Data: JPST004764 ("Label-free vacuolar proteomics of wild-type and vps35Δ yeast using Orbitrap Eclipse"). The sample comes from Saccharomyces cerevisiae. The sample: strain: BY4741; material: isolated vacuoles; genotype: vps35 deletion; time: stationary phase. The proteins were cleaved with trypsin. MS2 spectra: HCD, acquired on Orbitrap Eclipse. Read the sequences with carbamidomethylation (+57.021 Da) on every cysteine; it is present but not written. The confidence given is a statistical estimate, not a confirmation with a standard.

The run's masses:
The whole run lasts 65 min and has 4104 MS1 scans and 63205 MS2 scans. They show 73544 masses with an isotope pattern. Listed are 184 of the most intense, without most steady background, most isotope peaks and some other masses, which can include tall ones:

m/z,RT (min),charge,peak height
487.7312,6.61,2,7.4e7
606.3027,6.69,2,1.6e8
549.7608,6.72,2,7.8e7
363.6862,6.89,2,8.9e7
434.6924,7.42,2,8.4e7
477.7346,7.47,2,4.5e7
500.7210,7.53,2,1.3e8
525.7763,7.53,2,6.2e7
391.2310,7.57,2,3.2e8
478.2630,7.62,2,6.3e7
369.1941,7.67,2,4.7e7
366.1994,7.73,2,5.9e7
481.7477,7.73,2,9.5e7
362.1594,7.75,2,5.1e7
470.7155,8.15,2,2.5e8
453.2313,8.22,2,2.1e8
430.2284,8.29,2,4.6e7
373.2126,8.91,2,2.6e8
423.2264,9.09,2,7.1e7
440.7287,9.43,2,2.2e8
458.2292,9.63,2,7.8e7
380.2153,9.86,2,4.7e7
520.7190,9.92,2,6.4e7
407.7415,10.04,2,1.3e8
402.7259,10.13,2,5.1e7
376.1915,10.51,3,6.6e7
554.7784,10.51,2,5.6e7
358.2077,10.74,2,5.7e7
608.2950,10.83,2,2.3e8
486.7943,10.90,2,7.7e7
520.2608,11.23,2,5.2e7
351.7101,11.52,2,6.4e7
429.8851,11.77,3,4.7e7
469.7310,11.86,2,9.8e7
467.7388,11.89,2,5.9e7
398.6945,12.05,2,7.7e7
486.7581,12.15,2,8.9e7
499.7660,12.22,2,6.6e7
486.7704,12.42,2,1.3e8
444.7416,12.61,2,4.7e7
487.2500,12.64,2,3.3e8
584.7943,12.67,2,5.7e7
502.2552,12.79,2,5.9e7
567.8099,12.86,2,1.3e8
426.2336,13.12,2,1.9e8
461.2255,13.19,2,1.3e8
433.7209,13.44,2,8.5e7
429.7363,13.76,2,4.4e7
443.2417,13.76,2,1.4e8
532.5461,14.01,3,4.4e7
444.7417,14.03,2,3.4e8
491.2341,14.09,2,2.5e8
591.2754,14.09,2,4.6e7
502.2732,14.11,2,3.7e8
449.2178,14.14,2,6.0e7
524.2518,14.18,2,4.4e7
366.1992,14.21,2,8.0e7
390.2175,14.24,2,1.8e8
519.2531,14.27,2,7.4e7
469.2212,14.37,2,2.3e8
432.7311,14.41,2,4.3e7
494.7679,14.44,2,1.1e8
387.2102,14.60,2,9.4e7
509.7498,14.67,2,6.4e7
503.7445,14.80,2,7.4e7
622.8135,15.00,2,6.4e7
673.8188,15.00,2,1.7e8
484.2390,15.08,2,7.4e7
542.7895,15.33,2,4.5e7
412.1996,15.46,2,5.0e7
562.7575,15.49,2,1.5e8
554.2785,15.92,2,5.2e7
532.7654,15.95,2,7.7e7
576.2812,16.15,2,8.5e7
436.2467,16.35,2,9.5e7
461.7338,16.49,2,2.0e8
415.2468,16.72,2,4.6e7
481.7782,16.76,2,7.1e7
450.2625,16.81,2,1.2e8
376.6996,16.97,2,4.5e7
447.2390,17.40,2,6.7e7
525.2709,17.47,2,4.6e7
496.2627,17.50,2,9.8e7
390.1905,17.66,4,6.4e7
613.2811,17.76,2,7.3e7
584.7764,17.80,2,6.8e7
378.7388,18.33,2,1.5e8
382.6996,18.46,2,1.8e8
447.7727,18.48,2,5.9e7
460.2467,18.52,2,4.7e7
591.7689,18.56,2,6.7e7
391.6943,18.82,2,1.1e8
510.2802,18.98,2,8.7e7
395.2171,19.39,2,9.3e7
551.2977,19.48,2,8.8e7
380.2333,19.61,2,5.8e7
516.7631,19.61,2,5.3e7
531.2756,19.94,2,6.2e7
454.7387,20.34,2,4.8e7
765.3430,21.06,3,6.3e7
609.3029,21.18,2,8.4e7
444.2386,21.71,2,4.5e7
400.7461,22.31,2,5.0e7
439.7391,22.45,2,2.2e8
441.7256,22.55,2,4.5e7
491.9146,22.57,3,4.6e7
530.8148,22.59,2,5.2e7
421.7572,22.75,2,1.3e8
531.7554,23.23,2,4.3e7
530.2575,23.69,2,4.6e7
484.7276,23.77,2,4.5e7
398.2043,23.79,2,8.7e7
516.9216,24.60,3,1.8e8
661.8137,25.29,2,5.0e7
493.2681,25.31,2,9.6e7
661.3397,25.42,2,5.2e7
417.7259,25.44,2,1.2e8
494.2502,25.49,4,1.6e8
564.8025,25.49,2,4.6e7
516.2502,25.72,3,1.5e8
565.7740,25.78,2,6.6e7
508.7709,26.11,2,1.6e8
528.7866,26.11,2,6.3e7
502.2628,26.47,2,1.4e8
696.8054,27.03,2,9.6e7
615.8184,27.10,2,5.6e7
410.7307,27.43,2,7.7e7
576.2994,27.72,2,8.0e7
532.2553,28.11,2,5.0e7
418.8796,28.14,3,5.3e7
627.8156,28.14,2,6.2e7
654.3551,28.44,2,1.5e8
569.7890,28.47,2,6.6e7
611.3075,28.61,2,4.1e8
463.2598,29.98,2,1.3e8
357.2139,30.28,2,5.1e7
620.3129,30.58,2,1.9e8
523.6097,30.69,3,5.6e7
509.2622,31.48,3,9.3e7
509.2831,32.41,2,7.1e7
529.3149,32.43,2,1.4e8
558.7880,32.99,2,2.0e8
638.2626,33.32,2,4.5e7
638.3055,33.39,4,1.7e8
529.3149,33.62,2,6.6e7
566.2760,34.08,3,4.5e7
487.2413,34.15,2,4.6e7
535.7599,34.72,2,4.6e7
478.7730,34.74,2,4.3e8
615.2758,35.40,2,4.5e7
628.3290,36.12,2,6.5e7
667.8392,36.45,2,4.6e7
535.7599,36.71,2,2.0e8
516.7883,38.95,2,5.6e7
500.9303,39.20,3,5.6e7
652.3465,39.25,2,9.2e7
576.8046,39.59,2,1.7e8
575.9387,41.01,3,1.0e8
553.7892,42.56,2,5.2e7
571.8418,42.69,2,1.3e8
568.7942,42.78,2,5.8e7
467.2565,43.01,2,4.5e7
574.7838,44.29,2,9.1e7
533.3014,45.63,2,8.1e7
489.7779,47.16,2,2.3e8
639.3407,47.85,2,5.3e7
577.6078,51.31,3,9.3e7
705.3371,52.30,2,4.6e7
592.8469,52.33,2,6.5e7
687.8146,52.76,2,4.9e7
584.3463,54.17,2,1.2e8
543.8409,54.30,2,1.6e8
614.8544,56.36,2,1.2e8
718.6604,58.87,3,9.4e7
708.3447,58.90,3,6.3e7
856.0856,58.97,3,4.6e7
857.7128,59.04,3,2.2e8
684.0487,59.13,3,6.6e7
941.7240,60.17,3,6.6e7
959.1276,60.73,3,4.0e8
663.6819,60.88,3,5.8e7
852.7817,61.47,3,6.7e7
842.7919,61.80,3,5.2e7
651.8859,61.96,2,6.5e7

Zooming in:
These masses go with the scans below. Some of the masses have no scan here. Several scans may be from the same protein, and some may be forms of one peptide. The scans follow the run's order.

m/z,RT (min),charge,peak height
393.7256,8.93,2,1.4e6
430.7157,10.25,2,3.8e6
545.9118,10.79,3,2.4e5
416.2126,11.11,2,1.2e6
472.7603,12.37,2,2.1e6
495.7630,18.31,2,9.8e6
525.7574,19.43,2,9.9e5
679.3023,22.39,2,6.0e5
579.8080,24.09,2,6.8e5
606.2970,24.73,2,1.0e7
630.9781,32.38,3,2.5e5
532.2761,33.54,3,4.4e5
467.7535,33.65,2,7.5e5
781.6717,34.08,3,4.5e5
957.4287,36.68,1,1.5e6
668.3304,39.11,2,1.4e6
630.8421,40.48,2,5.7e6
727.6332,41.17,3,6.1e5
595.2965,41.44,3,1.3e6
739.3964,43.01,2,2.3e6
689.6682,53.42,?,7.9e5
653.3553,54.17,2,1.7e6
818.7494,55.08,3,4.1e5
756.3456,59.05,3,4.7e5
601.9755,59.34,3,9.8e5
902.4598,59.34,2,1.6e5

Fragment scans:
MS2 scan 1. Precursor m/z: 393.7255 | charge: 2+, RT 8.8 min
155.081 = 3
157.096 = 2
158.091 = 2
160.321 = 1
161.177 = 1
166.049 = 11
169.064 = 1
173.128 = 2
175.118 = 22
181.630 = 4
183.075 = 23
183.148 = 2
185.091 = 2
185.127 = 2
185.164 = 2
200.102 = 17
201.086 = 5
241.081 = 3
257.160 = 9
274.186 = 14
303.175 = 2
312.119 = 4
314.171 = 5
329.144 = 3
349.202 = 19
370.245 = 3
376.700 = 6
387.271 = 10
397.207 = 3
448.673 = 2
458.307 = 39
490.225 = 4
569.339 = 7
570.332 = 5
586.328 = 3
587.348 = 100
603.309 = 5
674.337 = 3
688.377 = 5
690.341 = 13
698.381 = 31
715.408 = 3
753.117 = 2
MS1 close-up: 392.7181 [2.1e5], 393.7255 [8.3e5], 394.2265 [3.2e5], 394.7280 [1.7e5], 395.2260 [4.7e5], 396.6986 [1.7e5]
Rank 1: AQEAIVR 99%
From: Adenylosuccinate lyase (ADE13, Q05911)
Fragment matches:
* 158.091 = y_1-NH3
* 175.118 = y_1
* 183.075 = b_2-NH3
* 185.127 = internal-AI
* 200.102 = b_2
* 201.086 = internal-EA
* 257.160 = y_2-NH3
* 274.186 = y_2
* 312.119 = b_3-NH3
* 314.171 = internal-EAI
* 329.144 = b_3
* 349.202 = y_6-H2O++
* 370.245 = y_3-NH3
* 387.271 = y_3
* 458.307 = y_4
* 569.339 = y_5-H2O
* 587.348 = y_5
* 698.381 = y_6-NH3
* 715.408 = y_6

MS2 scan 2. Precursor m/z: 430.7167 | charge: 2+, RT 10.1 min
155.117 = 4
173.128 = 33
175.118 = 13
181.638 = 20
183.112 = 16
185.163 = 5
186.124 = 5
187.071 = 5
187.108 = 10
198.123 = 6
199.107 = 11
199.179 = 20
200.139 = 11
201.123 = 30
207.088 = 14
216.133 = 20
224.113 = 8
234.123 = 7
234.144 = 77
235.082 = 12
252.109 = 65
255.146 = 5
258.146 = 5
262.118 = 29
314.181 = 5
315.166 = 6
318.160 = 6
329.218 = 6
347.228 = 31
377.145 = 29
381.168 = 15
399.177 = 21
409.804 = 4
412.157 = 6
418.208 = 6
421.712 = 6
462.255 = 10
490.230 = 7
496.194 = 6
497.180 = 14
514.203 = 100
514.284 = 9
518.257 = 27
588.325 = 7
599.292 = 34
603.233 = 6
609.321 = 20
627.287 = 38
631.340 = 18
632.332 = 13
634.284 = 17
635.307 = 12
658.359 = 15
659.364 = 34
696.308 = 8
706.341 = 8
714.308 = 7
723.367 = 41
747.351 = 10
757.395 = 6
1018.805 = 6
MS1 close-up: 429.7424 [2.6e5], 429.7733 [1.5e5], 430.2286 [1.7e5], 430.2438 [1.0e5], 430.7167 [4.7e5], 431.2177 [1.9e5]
Rank 1: HNFDISK 99%
From: Protein IVY1 (IVY1, Q04934)
Fragment matches:
* 173.128 = internal-IS-CO
* 183.112 = internal-IS-H2O
* 201.123 = internal-IS
* 216.133 = y_2-H2O
* 224.113 = a_2
* 234.123 = internal-NF-CO
* 234.144 = y_2
* 235.082 = b_2-NH3
* 252.109 = b_2
* 262.118 = internal-NF
* 329.218 = y_3-H2O
* 347.228 = y_3
* 377.145 = internal-NFD
* 381.168 = b_3-H2O
* 399.177 = b_3
* 421.712 = prec-H2O++
* 462.255 = y_4
* 490.230 = internal-NFDI
* 496.194 = b_4-H2O
* 497.180 = b_4-NH3
* 514.203 = b_4
* 599.292 = a_5
* 609.321 = y_5
* 627.287 = b_5
* 696.308 = b_6-H2O
* 706.341 = y_6-NH3
* 723.367 = y_6

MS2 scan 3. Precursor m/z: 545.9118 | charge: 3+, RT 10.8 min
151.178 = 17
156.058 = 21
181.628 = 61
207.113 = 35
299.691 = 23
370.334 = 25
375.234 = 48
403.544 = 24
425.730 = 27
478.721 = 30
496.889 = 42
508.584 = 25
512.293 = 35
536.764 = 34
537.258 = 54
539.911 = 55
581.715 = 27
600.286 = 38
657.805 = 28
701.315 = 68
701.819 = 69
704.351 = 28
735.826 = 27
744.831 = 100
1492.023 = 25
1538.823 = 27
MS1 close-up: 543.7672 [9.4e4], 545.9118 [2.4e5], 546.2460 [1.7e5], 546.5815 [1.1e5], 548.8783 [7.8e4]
Rank 1: FSSDKDDHDDVVTR 99%
From: Succinate dehydrogenase assembly factor 2, mitochondrial (SDH5, Q08230)
Fragment matches:
* 207.113 = a_2
* 375.234 = y_3
* 478.721 = y_8++
* 496.889 = y_13+++
* 539.911 = prec-H2O+++
* 581.715 = b_10++
* 600.286 = y_10++
* 657.805 = y_11++
* 701.315 = y_12++
* 701.819 = y_12++ isotope
* 704.351 = y_6
* 735.826 = y_13-H2O++
* 744.831 = y_13++

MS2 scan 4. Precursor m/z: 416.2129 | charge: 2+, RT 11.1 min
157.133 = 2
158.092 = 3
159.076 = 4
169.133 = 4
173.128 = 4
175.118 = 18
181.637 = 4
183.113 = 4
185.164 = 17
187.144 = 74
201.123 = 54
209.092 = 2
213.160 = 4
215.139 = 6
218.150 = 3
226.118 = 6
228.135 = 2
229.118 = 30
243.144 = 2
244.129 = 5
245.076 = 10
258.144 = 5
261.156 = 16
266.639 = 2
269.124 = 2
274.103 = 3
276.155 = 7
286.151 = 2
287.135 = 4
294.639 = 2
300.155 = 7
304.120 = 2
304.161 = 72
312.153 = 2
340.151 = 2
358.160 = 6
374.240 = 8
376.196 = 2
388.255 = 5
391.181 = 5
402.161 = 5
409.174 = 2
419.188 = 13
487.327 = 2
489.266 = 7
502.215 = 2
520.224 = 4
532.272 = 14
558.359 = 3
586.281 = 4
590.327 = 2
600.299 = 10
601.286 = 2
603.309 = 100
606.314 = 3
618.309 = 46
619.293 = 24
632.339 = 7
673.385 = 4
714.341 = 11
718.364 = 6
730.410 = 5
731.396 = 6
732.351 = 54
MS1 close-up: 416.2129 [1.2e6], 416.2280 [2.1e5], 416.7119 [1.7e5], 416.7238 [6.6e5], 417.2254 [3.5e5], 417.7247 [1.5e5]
Rank 1: VEALDER 99%
From: Adenylosuccinate lyase (ADE13, Q05911)
Fragment matches:
* 158.092 = y_1-NH3
* 175.118 = y_1
* 201.123 = a_2
* 229.118 = b_2
* 245.076 = internal-DE
* 266.639 = y_4++
* 286.151 = y_2-H2O
* 287.135 = y_2-NH3
* 300.155 = b_3
* 304.161 = y_2
* 340.151 = internal-LDE-H2O
* 358.160 = internal-LDE
* 402.161 = y_3-NH3
* 419.188 = y_3
* 532.272 = y_4
* 586.281 = y_5-NH3
* 603.309 = y_5
* 714.341 = y_6-H2O
* 732.351 = y_6

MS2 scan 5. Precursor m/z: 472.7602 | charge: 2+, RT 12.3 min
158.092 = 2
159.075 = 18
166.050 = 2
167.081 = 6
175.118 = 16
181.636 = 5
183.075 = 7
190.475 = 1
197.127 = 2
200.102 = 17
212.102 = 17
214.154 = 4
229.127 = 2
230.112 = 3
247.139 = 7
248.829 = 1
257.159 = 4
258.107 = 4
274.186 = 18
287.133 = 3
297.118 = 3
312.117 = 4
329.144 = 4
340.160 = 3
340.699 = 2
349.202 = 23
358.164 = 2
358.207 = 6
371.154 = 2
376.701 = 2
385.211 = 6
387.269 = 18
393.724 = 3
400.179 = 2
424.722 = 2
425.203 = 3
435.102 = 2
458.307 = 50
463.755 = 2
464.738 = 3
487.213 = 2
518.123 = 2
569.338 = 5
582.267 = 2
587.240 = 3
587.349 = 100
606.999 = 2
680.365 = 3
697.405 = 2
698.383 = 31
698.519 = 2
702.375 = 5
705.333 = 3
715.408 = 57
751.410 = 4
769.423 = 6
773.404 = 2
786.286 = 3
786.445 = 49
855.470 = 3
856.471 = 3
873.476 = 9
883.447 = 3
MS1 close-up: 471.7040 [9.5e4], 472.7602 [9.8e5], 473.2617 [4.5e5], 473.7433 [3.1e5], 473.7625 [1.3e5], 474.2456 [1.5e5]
Relative to scan 1, this peptide measures about 158.07 Da heavier. The peaks in common include scan 1's y_1, y_2, y_3, y_4, y_5 and y_6. Shifted by that mass: scan 1's b_3 to 487.213 (b_5 here).
Rank 1: ASAQEAIVR 99%
From: Adenylosuccinate lyase (ADE13, Q05911)
Fragment matches:
* 158.092 = y_1-NH3
* 159.075 = b_2
* 175.118 = y_1
* 200.102 = internal-AQ
* 212.102 = b_3-H2O
* 230.112 = b_3
* 257.159 = y_2-NH3
* 258.107 = internal-QE
* 274.186 = y_2
* 287.133 = internal-SAQ
* 329.144 = internal-AQE
* 340.160 = b_4-H2O
* 349.202 = y_6-H2O++
* 358.207 = y_6++
* 385.211 = y_7-NH3++
* 387.269 = y_3
* 393.724 = y_7++
* 400.179 = internal-AQEA
* 458.307 = y_4
* 463.755 = prec-H2O++
* 487.213 = b_5
* 569.338 = y_5-H2O
* 587.349 = y_5
* 698.383 = y_6-NH3
* 715.408 = y_6
* 769.423 = y_7-NH3
* 786.445 = y_7
* 855.470 = y_8-H2O
* 856.471 = y_8-H2O isotope
* 873.476 = y_8

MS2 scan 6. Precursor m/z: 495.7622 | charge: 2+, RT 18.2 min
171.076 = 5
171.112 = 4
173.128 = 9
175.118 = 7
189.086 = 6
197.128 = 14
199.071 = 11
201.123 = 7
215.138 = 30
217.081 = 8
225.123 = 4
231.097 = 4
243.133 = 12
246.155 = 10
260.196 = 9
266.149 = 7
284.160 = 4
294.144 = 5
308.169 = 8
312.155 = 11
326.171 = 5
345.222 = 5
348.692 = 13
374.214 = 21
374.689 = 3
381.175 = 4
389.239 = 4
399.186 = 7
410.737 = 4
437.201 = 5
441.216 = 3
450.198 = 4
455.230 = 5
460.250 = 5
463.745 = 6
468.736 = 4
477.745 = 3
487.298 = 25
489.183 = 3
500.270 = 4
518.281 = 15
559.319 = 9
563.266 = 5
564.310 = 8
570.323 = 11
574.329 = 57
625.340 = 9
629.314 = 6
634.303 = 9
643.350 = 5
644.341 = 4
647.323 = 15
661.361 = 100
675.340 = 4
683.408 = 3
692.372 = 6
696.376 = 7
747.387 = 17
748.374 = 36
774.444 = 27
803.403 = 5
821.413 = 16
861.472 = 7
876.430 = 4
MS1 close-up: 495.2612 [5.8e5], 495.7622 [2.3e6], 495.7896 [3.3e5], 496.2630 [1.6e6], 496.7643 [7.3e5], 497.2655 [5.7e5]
Rank 1: ESLSSLQAR 99%
From: Protein IVY1 (IVY1, Q04934)
Fragment matches:
* 173.128 = internal-SL-CO
* 175.118 = y_1
* 189.086 = a_2
* 199.071 = b_2-H2O
* 201.123 = internal-SL
* 217.081 = b_2
* 246.155 = y_2
* 312.155 = b_3-H2O
* 374.214 = y_3
* 399.186 = b_4-H2O
* 487.298 = y_4
* 574.329 = y_5
* 643.350 = y_6-H2O
* 661.361 = y_6
* 774.444 = y_7
* 861.472 = y_8

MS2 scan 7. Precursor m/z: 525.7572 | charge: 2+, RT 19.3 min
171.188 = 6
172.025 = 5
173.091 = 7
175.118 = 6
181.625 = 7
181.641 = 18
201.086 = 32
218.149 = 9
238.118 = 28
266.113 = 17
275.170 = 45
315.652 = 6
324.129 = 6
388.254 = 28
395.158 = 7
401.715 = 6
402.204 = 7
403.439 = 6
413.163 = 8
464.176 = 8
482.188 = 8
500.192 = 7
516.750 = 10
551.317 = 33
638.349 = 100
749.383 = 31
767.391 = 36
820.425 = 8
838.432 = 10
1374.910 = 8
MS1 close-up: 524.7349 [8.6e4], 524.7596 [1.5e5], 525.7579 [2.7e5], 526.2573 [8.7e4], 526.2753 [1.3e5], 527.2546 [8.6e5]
Rank 1: no reliable match

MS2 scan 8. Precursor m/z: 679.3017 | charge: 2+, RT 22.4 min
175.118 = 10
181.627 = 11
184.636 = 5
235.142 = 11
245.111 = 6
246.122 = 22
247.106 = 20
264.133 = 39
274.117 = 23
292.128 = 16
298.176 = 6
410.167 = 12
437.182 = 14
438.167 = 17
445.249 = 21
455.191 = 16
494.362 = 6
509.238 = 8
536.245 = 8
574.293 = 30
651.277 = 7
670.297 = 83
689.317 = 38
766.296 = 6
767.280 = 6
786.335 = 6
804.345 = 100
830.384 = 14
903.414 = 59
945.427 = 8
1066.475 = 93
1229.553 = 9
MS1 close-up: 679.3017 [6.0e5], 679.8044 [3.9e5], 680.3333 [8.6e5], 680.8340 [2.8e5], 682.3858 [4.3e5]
Rank 1: QYYVDDEGNVR 99%
From: DNA replication fork-blocking protein FOB1 (FOB1, O13329)
Fragment matches:
* 175.118 = y_1
* 264.133 = a_2
* 274.117 = b_2-H2O
* 292.128 = b_2
* 437.182 = b_3-H2O
* 438.167 = b_3-NH3
* 445.249 = y_4
* 455.191 = b_3
* 536.245 = b_4-H2O
* 574.293 = y_5
* 651.277 = b_5-H2O
* 670.297 = prec-H2O++
* 689.317 = y_6
* 766.296 = b_6-H2O
* 767.280 = b_6-NH3
* 786.335 = y_7-H2O
* 804.345 = y_7
* 903.414 = y_8
* 1066.475 = y_9

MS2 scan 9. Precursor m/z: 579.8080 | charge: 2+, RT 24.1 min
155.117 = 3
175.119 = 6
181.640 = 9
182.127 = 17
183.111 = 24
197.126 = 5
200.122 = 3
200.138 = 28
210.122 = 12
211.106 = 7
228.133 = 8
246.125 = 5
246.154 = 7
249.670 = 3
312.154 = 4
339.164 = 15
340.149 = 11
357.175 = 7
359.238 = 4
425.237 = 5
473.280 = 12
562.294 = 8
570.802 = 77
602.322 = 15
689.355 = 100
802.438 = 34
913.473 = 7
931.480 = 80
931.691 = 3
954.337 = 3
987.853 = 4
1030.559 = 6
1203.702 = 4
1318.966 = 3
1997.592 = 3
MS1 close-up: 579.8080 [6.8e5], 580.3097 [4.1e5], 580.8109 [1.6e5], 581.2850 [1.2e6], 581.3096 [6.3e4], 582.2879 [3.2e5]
Rank 1: QVEISENIAR 99%
From: Protein IVY1 (IVY1, Q04934)
Fragment matches:
* 175.119 = y_1
* 200.138 = a_2
* 210.122 = b_2-H2O
* 211.106 = b_2-NH3
* 228.133 = b_2
* 246.154 = y_2
* 339.164 = b_3-H2O
* 340.149 = b_3-NH3
* 357.175 = b_3
* 359.238 = y_3
* 473.280 = y_4
* 570.802 = prec-H2O++
* 602.322 = y_5
* 689.355 = y_6
* 802.438 = y_7
* 931.480 = y_8

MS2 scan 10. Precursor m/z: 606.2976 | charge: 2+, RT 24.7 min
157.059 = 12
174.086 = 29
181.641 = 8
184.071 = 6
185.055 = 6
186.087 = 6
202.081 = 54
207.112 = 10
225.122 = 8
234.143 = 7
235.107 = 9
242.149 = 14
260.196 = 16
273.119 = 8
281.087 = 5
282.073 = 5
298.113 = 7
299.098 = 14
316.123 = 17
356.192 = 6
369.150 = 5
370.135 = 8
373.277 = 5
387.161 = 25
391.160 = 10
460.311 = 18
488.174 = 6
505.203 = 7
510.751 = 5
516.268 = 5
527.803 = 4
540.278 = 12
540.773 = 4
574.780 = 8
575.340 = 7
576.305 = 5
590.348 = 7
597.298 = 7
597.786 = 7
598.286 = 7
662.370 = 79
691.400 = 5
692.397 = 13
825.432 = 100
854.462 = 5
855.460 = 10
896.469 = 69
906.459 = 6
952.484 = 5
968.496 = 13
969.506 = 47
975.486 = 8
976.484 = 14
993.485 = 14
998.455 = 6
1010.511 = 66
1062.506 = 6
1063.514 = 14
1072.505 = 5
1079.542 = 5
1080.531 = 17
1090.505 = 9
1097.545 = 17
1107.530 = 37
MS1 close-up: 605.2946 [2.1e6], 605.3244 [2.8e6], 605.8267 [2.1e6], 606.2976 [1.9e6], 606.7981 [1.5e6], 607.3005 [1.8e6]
Rank 1: NSNAYSDSLLK 99%
From: Protein IVY1 (IVY1, Q04934)
Fragment matches:
* 174.086 = a_2
* 184.071 = b_2-H2O
* 185.055 = b_2-NH3
* 186.087 = internal-NA
* 202.081 = b_2
* 207.112 = internal-AY-CO
* 235.107 = internal-AY
* 260.196 = y_2
* 273.119 = internal-SNA
* 298.113 = b_3-H2O
* 299.098 = b_3-NH3
* 316.123 = b_3
* 369.150 = b_4-H2O
* 370.135 = b_4-NH3
* 373.277 = y_3
* 387.161 = b_4
* 460.311 = y_4
* 575.340 = y_5
* 597.786 = prec-NH3++
* 598.286 = prec-NH3++ isotope
* 662.370 = y_6
* 825.432 = y_7
* 896.469 = y_8
* 993.485 = y_9-NH3
* 1010.511 = y_9
* 1079.542 = y_10-H2O
* 1097.545 = y_10

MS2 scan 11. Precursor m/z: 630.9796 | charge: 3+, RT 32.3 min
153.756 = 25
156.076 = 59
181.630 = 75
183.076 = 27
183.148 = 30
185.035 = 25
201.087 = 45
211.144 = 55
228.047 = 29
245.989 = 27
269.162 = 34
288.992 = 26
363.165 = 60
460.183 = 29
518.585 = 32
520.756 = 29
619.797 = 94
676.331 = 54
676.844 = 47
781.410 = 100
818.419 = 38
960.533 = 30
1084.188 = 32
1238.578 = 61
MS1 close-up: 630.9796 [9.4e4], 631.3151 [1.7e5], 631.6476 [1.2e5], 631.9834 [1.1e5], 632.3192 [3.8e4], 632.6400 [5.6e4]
Rank 1: [+42.0106]-SAEPLLPTHNGSQGGEVR 90%
From: DSC E3 ubiquitin ligase complex subunit 3 (DSC3, Q12015)
Fragment matches:
* 183.076 = b_2-H2O
* 201.087 = b_2
* 520.756 = y_10++
* 619.797 = y_12++
* 676.331 = y_13++
* 781.410 = y_15++
* 1238.578 = y_12

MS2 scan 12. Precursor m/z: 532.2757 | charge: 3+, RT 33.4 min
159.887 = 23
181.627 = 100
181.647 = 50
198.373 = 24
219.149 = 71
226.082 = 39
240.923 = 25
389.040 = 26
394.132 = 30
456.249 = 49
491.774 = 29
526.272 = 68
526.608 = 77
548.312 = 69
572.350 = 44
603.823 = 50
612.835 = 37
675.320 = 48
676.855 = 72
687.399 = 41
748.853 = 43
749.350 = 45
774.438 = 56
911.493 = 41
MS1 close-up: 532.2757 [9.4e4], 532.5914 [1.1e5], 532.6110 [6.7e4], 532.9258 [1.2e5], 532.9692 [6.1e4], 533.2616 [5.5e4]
Rank 1: QNGAEIAHSLENIAK 99%
From: Protein IVY1 (IVY1, Q04934)
Fragment matches:
* 226.082 = b_2-NH3
* 456.249 = y_8++
* 491.774 = y_9++
* 526.272 = prec-H2O+++
* 526.608 = prec-NH3+++
* 548.312 = y_10++
* 603.823 = y_11-H2O++
* 612.835 = y_11++
* 676.855 = y_13++
* 687.399 = y_6
* 774.438 = y_7
* 911.493 = y_8

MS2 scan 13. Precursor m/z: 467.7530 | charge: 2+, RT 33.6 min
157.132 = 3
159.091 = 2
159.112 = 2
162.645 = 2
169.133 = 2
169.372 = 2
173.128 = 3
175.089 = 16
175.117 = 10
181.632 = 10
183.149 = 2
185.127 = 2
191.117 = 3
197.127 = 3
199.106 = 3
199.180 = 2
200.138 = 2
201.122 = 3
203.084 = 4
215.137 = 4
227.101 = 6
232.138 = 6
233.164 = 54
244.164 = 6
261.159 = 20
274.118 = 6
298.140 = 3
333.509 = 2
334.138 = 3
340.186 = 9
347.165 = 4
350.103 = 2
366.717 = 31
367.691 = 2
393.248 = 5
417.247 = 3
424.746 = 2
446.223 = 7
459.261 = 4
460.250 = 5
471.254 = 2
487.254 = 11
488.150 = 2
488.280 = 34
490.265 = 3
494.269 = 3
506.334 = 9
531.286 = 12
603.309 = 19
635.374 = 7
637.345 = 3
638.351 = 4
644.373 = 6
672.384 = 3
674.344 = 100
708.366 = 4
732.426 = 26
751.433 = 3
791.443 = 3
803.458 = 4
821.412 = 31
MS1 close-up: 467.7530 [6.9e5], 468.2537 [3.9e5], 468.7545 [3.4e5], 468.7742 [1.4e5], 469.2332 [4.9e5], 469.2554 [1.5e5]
Rank 1: LFADALER 99%
From: Protein STE12 (STE12, P13574)
Fragment matches:
* 157.132 = internal-AL-CO
* 175.117 = y_1
* 185.127 = internal-AL
* 233.164 = a_2
* 261.159 = b_2
* 334.138 = internal-FAD
* 417.247 = y_3
* 471.254 = y_4-NH3
* 488.280 = y_4
* 603.309 = y_5
* 674.344 = y_6
* 821.412 = y_7

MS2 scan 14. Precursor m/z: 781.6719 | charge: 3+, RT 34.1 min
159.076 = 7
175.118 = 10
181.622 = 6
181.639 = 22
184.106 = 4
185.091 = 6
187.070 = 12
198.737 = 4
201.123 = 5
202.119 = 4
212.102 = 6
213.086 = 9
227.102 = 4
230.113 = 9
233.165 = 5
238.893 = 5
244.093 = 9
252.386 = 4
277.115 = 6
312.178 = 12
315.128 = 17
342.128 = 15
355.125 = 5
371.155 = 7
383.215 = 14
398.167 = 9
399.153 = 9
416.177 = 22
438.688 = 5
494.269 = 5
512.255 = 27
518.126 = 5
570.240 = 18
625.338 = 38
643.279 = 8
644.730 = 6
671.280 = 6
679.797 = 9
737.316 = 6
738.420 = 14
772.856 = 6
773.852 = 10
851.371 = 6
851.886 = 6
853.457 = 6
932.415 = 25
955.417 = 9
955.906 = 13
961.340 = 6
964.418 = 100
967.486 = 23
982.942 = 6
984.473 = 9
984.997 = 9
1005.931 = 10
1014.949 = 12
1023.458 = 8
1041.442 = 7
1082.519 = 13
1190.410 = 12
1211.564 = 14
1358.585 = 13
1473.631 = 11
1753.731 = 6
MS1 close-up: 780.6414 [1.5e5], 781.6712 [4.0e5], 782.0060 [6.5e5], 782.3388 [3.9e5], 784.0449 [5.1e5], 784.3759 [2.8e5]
Rank 1: ADQTPEDLDM[+15.9949]EDNDIIEAHR 99%
From: Ubiquitin-like protein SMT3 (SMT3, Q12306)
Fragment matches:
* 159.076 = a_2
* 175.118 = y_1
* 187.070 = b_2
* 202.119 = internal-QT-CO
* 212.102 = internal-QT-H2O
* 227.102 = internal-PE
* 230.113 = internal-QT
* 244.093 = internal-DQ
* 312.178 = y_2
* 315.128 = b_3
* 342.128 = internal-PED
* 383.215 = y_3
* 398.167 = b_4-H2O
* 399.153 = b_4-NH3
* 416.177 = b_4
* 512.255 = y_4
* 570.240 = internal-PEDLD
* 625.338 = y_5
* 671.280 = y_11-NH3++
* 679.797 = y_11++
* 737.316 = y_12++
* 738.420 = y_6
* 851.371 = y_14++
* 853.457 = y_7
* 932.415 = y_16-CH4SO++
* 955.417 = y_16-H2O++
* 955.906 = y_16-NH3++
* 964.418 = y_16++
* 967.486 = y_8
* 982.942 = y_17-CH4SO++
* 1005.931 = y_17-H2O++
* 1014.949 = y_17++
* 1082.519 = y_9
* 1211.564 = y_10
* 1358.585 = y_11
* 1473.631 = y_12

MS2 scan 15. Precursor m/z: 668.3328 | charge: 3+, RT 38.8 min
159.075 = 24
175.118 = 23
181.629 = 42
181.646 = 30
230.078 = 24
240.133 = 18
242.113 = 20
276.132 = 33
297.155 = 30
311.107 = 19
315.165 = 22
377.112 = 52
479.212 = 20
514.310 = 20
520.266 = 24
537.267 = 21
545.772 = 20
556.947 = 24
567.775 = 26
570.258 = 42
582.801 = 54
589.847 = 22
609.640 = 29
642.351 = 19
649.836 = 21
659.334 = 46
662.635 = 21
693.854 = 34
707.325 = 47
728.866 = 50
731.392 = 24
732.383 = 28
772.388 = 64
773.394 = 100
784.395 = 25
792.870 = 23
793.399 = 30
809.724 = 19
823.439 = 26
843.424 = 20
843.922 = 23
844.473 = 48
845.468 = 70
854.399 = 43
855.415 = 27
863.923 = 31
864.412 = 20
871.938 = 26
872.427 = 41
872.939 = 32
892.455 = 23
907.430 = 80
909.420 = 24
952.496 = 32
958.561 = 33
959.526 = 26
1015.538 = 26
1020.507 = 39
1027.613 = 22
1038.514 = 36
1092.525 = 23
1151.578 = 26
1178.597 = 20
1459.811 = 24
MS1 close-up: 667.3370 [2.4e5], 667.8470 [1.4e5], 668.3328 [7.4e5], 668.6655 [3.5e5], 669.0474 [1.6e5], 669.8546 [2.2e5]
Rank 1: GTTGTQASFLALFHGNHDK picked at isotope +1 98%
From: Adenylosuccinate lyase (ADE13, Q05911)
Fragment matches:
* 159.075 = b_2
* 242.113 = b_3-H2O
* 570.258 = y_5
* 649.836 = y_11++
* 707.325 = y_6
* 728.866 = y_13++
* 784.395 = y_14-NH3++
* 793.399 = b_16-H2O++
* 843.424 = y_15++
* 843.922 = y_15++ isotope
* 854.399 = y_7
* 871.938 = y_16++
* 1020.507 = y_9-H2O
* 1038.514 = y_9
* 1151.578 = y_10

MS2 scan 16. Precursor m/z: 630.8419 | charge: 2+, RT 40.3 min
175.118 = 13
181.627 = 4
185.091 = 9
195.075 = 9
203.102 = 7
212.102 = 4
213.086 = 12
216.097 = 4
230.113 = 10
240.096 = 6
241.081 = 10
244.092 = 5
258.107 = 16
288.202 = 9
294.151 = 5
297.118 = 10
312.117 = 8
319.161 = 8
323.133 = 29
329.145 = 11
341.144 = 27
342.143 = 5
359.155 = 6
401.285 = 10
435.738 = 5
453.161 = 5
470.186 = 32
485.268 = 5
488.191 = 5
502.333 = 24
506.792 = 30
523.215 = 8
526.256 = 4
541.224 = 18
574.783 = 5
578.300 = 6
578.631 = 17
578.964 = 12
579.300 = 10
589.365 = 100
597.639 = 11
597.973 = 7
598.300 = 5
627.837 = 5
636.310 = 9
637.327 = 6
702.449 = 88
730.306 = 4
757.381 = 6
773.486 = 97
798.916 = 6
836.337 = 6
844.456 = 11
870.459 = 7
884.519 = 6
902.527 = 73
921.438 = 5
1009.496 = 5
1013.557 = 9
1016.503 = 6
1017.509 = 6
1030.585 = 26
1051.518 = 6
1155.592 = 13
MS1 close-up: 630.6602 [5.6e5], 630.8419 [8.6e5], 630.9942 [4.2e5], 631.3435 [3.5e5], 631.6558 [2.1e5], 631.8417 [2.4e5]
Rank 1: ETQEALSTLLR 99%
From: Protein IVY1 (IVY1, Q04934)
Fragment matches:
* 175.118 = y_1
* 203.102 = a_2
* 212.102 = internal-TQ-H2O
* 213.086 = b_2-H2O
* 230.113 = internal-TQ
* 240.096 = internal-QE-H2O
* 258.107 = internal-QE
* 288.202 = y_2
* 329.145 = internal-QEA
* 341.144 = b_3-H2O
* 359.155 = b_3
* 401.285 = y_3
* 470.186 = b_4-H2O
* 502.333 = y_4
* 506.792 = y_9-H2O++
* 541.224 = b_5-H2O
* 589.365 = y_5
* 702.449 = y_6
* 773.486 = y_7
* 884.519 = y_8-H2O
* 902.527 = y_8
* 1013.557 = y_9-NH3
* 1030.585 = y_9

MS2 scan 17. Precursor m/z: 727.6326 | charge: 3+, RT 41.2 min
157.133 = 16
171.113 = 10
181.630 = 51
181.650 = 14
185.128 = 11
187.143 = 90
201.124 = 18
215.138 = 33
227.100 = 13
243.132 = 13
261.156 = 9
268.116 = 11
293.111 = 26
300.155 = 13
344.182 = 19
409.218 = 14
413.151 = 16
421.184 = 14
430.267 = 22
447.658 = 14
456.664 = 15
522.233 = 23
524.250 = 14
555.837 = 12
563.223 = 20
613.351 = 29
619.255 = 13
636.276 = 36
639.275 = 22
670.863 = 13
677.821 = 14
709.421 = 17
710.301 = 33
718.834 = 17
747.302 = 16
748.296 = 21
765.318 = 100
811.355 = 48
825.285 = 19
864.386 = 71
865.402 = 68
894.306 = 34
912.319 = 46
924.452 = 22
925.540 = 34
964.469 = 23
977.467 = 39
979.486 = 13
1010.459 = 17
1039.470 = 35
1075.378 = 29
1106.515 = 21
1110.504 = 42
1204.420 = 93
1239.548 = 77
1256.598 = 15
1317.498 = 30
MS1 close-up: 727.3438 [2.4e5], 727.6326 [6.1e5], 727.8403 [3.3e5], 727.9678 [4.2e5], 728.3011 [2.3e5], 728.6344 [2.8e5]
Rank 1: HDFYM[+15.9949]DSYELVENTCNK 99%
From: Protein IVY1 (IVY1, Q04934)
Fragment matches:
* 215.138 = internal-EL-CO
* 243.132 = internal-EL
* 261.156 = y_2
* 293.111 = internal-YE
* 413.151 = b_6++
* 421.184 = y_3
* 447.658 = b_7-H2O++
* 456.664 = b_7++
* 522.233 = y_4
* 563.223 = b_4
* 619.255 = y_5-NH3
* 636.276 = y_5
* 747.302 = y_6-H2O
* 748.296 = y_6-NH3
* 765.318 = y_6
* 825.285 = b_6
* 864.386 = y_7
* 894.306 = b_7-H2O
* 912.319 = b_7
* 977.467 = y_8
* 1075.378 = b_8
* 1106.515 = y_9
* 1204.420 = b_9
* 1317.498 = b_10

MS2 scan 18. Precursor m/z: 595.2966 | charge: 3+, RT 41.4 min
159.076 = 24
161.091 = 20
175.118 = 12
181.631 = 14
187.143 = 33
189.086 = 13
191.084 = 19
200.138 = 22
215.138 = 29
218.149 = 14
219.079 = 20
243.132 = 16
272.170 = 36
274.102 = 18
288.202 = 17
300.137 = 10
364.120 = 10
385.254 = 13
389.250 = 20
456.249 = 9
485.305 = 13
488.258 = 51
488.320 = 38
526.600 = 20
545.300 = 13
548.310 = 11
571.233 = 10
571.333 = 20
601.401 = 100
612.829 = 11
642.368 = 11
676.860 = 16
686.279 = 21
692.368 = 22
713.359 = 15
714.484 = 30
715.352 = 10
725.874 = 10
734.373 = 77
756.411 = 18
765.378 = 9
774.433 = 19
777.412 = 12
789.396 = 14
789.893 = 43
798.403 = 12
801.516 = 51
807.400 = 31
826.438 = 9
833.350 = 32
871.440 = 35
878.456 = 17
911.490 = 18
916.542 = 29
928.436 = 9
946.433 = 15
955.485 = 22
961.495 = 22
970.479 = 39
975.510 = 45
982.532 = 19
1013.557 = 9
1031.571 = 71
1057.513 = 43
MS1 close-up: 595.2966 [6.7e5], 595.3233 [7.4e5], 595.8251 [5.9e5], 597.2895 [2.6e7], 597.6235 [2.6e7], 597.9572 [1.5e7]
Against scan 12, the neutral mass is about 189.06 Da heavier. The peaks in common include that scan's y_7, y_8, y_8++, y_10++, y_11++ and y_13++.
Rank 1: TSQN[+0.9840]GAEIAHSLENIAK 98%
From: Protein IVY1 (IVY1, Q04934)
Fragment matches:
* 161.091 = a_2
* 189.086 = b_2
* 200.138 = y_2-H2O
* 218.149 = y_2
* 456.249 = y_8++
* 548.310 = y_10++
* 612.829 = y_11++
* 676.860 = y_13++
* 734.373 = y_14++
* 774.433 = y_7
* 789.396 = y_15-H2O++
* 789.893 = y_15-NH3++
* 798.403 = y_15++
* 911.490 = y_8
* 982.532 = y_9

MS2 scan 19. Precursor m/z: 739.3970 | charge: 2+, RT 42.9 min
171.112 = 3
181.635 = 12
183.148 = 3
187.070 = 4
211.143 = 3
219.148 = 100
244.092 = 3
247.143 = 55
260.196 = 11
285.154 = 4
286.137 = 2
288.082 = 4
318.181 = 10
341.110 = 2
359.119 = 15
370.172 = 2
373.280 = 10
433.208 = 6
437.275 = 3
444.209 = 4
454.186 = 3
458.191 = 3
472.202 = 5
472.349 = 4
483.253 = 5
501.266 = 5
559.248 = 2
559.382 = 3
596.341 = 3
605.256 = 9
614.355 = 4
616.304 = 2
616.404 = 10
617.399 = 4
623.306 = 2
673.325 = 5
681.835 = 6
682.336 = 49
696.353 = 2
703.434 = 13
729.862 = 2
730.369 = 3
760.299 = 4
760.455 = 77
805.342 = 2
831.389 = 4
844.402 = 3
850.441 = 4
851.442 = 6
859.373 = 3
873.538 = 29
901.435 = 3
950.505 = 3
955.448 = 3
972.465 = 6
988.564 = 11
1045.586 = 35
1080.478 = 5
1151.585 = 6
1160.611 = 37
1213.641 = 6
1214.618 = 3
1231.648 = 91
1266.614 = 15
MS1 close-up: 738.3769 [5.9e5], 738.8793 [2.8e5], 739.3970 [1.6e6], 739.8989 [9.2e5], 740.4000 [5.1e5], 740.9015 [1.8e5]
Rank 1: FVADGDIGSGSVIIK 99%
From: Proliferating cell nuclear antigen (POL30, P15873)
Fragment matches:
* 171.112 = internal-VA
* 187.070 = internal-AD
* 219.148 = a_2
* 244.092 = internal-ADG
* 247.143 = b_2
* 260.196 = y_2
* 286.137 = internal-VAD
* 288.082 = internal-DGD
* 318.181 = b_3
* 359.119 = internal-ADGD
* 373.280 = y_3
* 433.208 = b_4
* 437.275 = y_9++
* 472.349 = y_4
* 559.382 = y_5
* 605.256 = b_6
* 616.404 = y_6
* 703.434 = y_7
* 760.455 = y_8
* 873.538 = y_9
* 988.564 = y_10
* 1045.586 = y_11
* 1160.611 = y_12
* 1213.641 = y_13-H2O
* 1214.618 = y_13-NH3
* 1231.648 = y_13

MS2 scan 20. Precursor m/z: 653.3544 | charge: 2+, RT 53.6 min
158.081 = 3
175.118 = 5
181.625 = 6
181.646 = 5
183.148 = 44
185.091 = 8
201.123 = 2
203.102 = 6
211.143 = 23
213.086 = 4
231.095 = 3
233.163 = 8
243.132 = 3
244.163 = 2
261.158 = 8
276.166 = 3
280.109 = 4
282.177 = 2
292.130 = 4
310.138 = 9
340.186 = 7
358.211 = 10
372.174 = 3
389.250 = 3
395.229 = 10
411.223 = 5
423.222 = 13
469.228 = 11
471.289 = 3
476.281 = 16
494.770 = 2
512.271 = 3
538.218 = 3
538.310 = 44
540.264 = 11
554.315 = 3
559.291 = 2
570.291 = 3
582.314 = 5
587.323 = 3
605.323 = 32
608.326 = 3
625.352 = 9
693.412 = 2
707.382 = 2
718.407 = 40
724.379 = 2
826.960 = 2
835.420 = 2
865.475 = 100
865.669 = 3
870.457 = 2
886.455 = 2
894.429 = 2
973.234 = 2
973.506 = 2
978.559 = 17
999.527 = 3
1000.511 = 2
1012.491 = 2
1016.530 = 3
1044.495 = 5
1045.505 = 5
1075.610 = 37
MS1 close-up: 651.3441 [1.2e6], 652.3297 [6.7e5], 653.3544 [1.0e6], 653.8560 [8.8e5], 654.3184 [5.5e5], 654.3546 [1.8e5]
Rank 1: ETPIFLESLTR 99%
From: DNA replication fork-blocking protein FOB1 (FOB1, O13329)
Fragment matches:
* 175.118 = y_1
* 183.148 = internal-PI-CO
* 201.123 = internal-SL
* 203.102 = a_2
* 211.143 = internal-PI
* 213.086 = b_2-H2O
* 231.095 = b_2
* 233.163 = internal-IF-CO
* 243.132 = internal-LE
* 261.158 = internal-IF
* 276.166 = y_2
* 310.138 = b_3-H2O
* 358.211 = internal-PIF
* 389.250 = y_3
* 423.222 = b_4-H2O
* 476.281 = y_4
* 538.310 = y_9++
* 570.291 = b_5-H2O
* 605.323 = y_5
* 718.407 = y_6
* 865.475 = y_7
* 978.559 = y_8
* 1075.610 = y_9

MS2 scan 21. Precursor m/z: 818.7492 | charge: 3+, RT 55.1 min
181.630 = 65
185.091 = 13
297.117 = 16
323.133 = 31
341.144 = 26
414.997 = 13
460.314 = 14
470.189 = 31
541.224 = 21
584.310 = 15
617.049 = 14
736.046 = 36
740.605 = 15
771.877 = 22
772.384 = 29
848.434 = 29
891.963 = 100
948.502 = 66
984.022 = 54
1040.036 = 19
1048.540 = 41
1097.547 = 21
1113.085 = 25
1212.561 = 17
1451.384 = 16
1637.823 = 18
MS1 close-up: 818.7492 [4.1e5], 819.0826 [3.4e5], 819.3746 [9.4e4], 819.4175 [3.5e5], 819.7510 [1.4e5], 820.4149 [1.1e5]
Rank 1: ETQEALSTLLRN[+0.9840]SNAYSDSLLK 60% or ETQEALSTLLRNSN[+0.9840]AYSDSLLK 25% or something unlisted 15%
The site of the modification is ambiguous.
From: Protein IVY1 (IVY1, Q04934)
Fragment matches, taking the likeliest candidate:
* 341.144 = b_3-H2O
* 460.314 = y_4
* 470.189 = b_4-H2O
* 541.224 = b_5-H2O
* 848.434 = y_15++
* 891.963 = y_16++
* 948.502 = y_17++
* 984.022 = y_18++
* 1040.036 = y_19-NH3++
* 1048.540 = y_19++
* 1097.547 = y_10
* 1212.561 = y_11

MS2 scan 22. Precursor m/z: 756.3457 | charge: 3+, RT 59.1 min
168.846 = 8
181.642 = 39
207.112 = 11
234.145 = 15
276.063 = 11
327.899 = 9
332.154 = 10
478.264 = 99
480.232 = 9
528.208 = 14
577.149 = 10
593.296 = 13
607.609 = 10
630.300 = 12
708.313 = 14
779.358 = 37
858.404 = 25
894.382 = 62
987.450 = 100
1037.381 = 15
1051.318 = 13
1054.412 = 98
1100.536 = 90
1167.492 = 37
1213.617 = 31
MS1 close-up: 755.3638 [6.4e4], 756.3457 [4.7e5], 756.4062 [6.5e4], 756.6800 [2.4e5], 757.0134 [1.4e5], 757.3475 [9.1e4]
Rank 1: KGWSGGGLDELLCDADDPFSK 99%
From: Protein IVY1 (IVY1, Q04934)
Fragment matches:
* 234.145 = y_2
* 276.063 = internal-CD
* 478.264 = y_4
* 593.296 = y_5
* 630.300 = b_7
* 708.313 = y_6
* 779.358 = y_7
* 858.404 = b_9
* 894.382 = y_8
* 987.450 = b_10
* 1037.381 = y_9-NH3
* 1054.412 = y_9
* 1100.536 = b_11
* 1167.492 = y_10
* 1213.617 = b_12

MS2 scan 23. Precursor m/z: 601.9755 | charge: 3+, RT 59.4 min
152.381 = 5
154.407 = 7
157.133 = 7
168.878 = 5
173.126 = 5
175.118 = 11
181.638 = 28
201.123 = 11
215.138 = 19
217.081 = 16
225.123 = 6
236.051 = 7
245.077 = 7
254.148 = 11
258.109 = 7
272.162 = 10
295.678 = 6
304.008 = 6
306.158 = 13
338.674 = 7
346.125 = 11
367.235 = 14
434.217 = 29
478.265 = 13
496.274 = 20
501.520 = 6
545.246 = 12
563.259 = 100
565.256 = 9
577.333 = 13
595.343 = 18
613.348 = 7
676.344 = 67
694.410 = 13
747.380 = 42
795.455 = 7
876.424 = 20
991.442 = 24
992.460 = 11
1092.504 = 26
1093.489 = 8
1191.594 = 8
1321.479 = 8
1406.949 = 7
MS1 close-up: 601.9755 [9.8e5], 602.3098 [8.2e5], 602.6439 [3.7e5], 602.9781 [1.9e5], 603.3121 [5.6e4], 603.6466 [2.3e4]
Rank 1: ELGLTVVTDEAIEQMR 99%
From: Adenylosuccinate lyase (ADE13, Q05911)
Fragment matches:
* 173.126 = internal-TV-CO
* 175.118 = y_1
* 201.123 = internal-TV
* 215.138 = a_2
* 217.081 = internal-TD
* 225.123 = b_2-H2O
* 245.077 = internal-DE
* 258.109 = internal-EQ
* 272.162 = a_3
* 306.158 = y_2
* 338.674 = y_5++
* 346.125 = internal-TDE
* 434.217 = y_3
* 496.274 = b_5-H2O
* 545.246 = y_4-H2O
* 563.259 = y_4
* 595.343 = b_6-H2O
* 613.348 = b_6
* 676.344 = y_5
* 694.410 = b_7-H2O
* 747.380 = y_6
* 795.455 = b_8-H2O
* 876.424 = y_7
* 991.442 = y_8
* 1092.504 = y_9

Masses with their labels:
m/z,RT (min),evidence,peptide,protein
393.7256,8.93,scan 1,AQEAIVR,ADE13
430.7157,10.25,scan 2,HNFDISK,IVY1
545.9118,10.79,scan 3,FSSDKDDHDDVVTR,SDH5
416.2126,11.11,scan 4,VEALDER,ADE13
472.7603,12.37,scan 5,ASAQEAIVR,ADE13
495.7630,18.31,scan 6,ESLSSLQAR,IVY1
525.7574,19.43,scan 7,unknown,-
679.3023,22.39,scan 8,QYYVDDEGNVR,FOB1
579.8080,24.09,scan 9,QVEISENIAR,IVY1
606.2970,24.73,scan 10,NSNAYSDSLLK,IVY1
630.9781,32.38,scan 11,[+42.0106]-SAEPLLPTHNGSQGGEVR,DSC3
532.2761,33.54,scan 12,QNGAEIAHSLENIAK,IVY1
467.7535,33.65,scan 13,LFADALER,STE12
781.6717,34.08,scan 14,ADQTPEDLDM[+15.9949]EDNDIIEAHR,SMT3
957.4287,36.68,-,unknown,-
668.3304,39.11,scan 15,GTTGTQASFLALFHGNHDK picked at isotope +1,ADE13
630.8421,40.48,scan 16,ETQEALSTLLR,IVY1
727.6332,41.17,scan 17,HDFYM[+15.9949]DSYELVENTCNK,IVY1
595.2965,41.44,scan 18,TSQN[+0.9840]GAEIAHSLENIAK,IVY1
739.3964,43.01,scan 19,FVADGDIGSGSVIIK,POL30
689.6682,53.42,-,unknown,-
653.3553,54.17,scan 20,ETPIFLESLTR,FOB1
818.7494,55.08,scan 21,ETQEALSTLLRN[+0.9840]SNAYSDSLLK (site uncertain),IVY1
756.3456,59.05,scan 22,KGWSGGGLDELLCDADDPFSK,IVY1
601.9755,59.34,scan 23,ELGLTVVTDEAIEQMR,ADE13
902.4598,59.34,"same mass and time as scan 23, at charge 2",ELGLTVVTDEAIEQMR,ADE13

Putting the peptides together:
- Scans 1, 4, 5, 15 and 23: 5 peptides of Adenylosuccinate lyase (ADE13, Q05911). These scans cover residues 46-61, 74-82 and 197-222 of its 482 residues.
- Scans 2, 6, 9, 10, 12, 16, 17, 18, 21 and 22: 10 peptides of Protein IVY1 (IVY1, Q04934). These scans cover residues 107-145, 221-227, 238-246, 255-271 and 283-313 of its 453 residues.
- Scans 8 and 20: 2 peptides of DNA replication fork-blocking protein FOB1 (FOB1, O13329). These scans cover residues 74-84 and 126-136 of its 566 residues.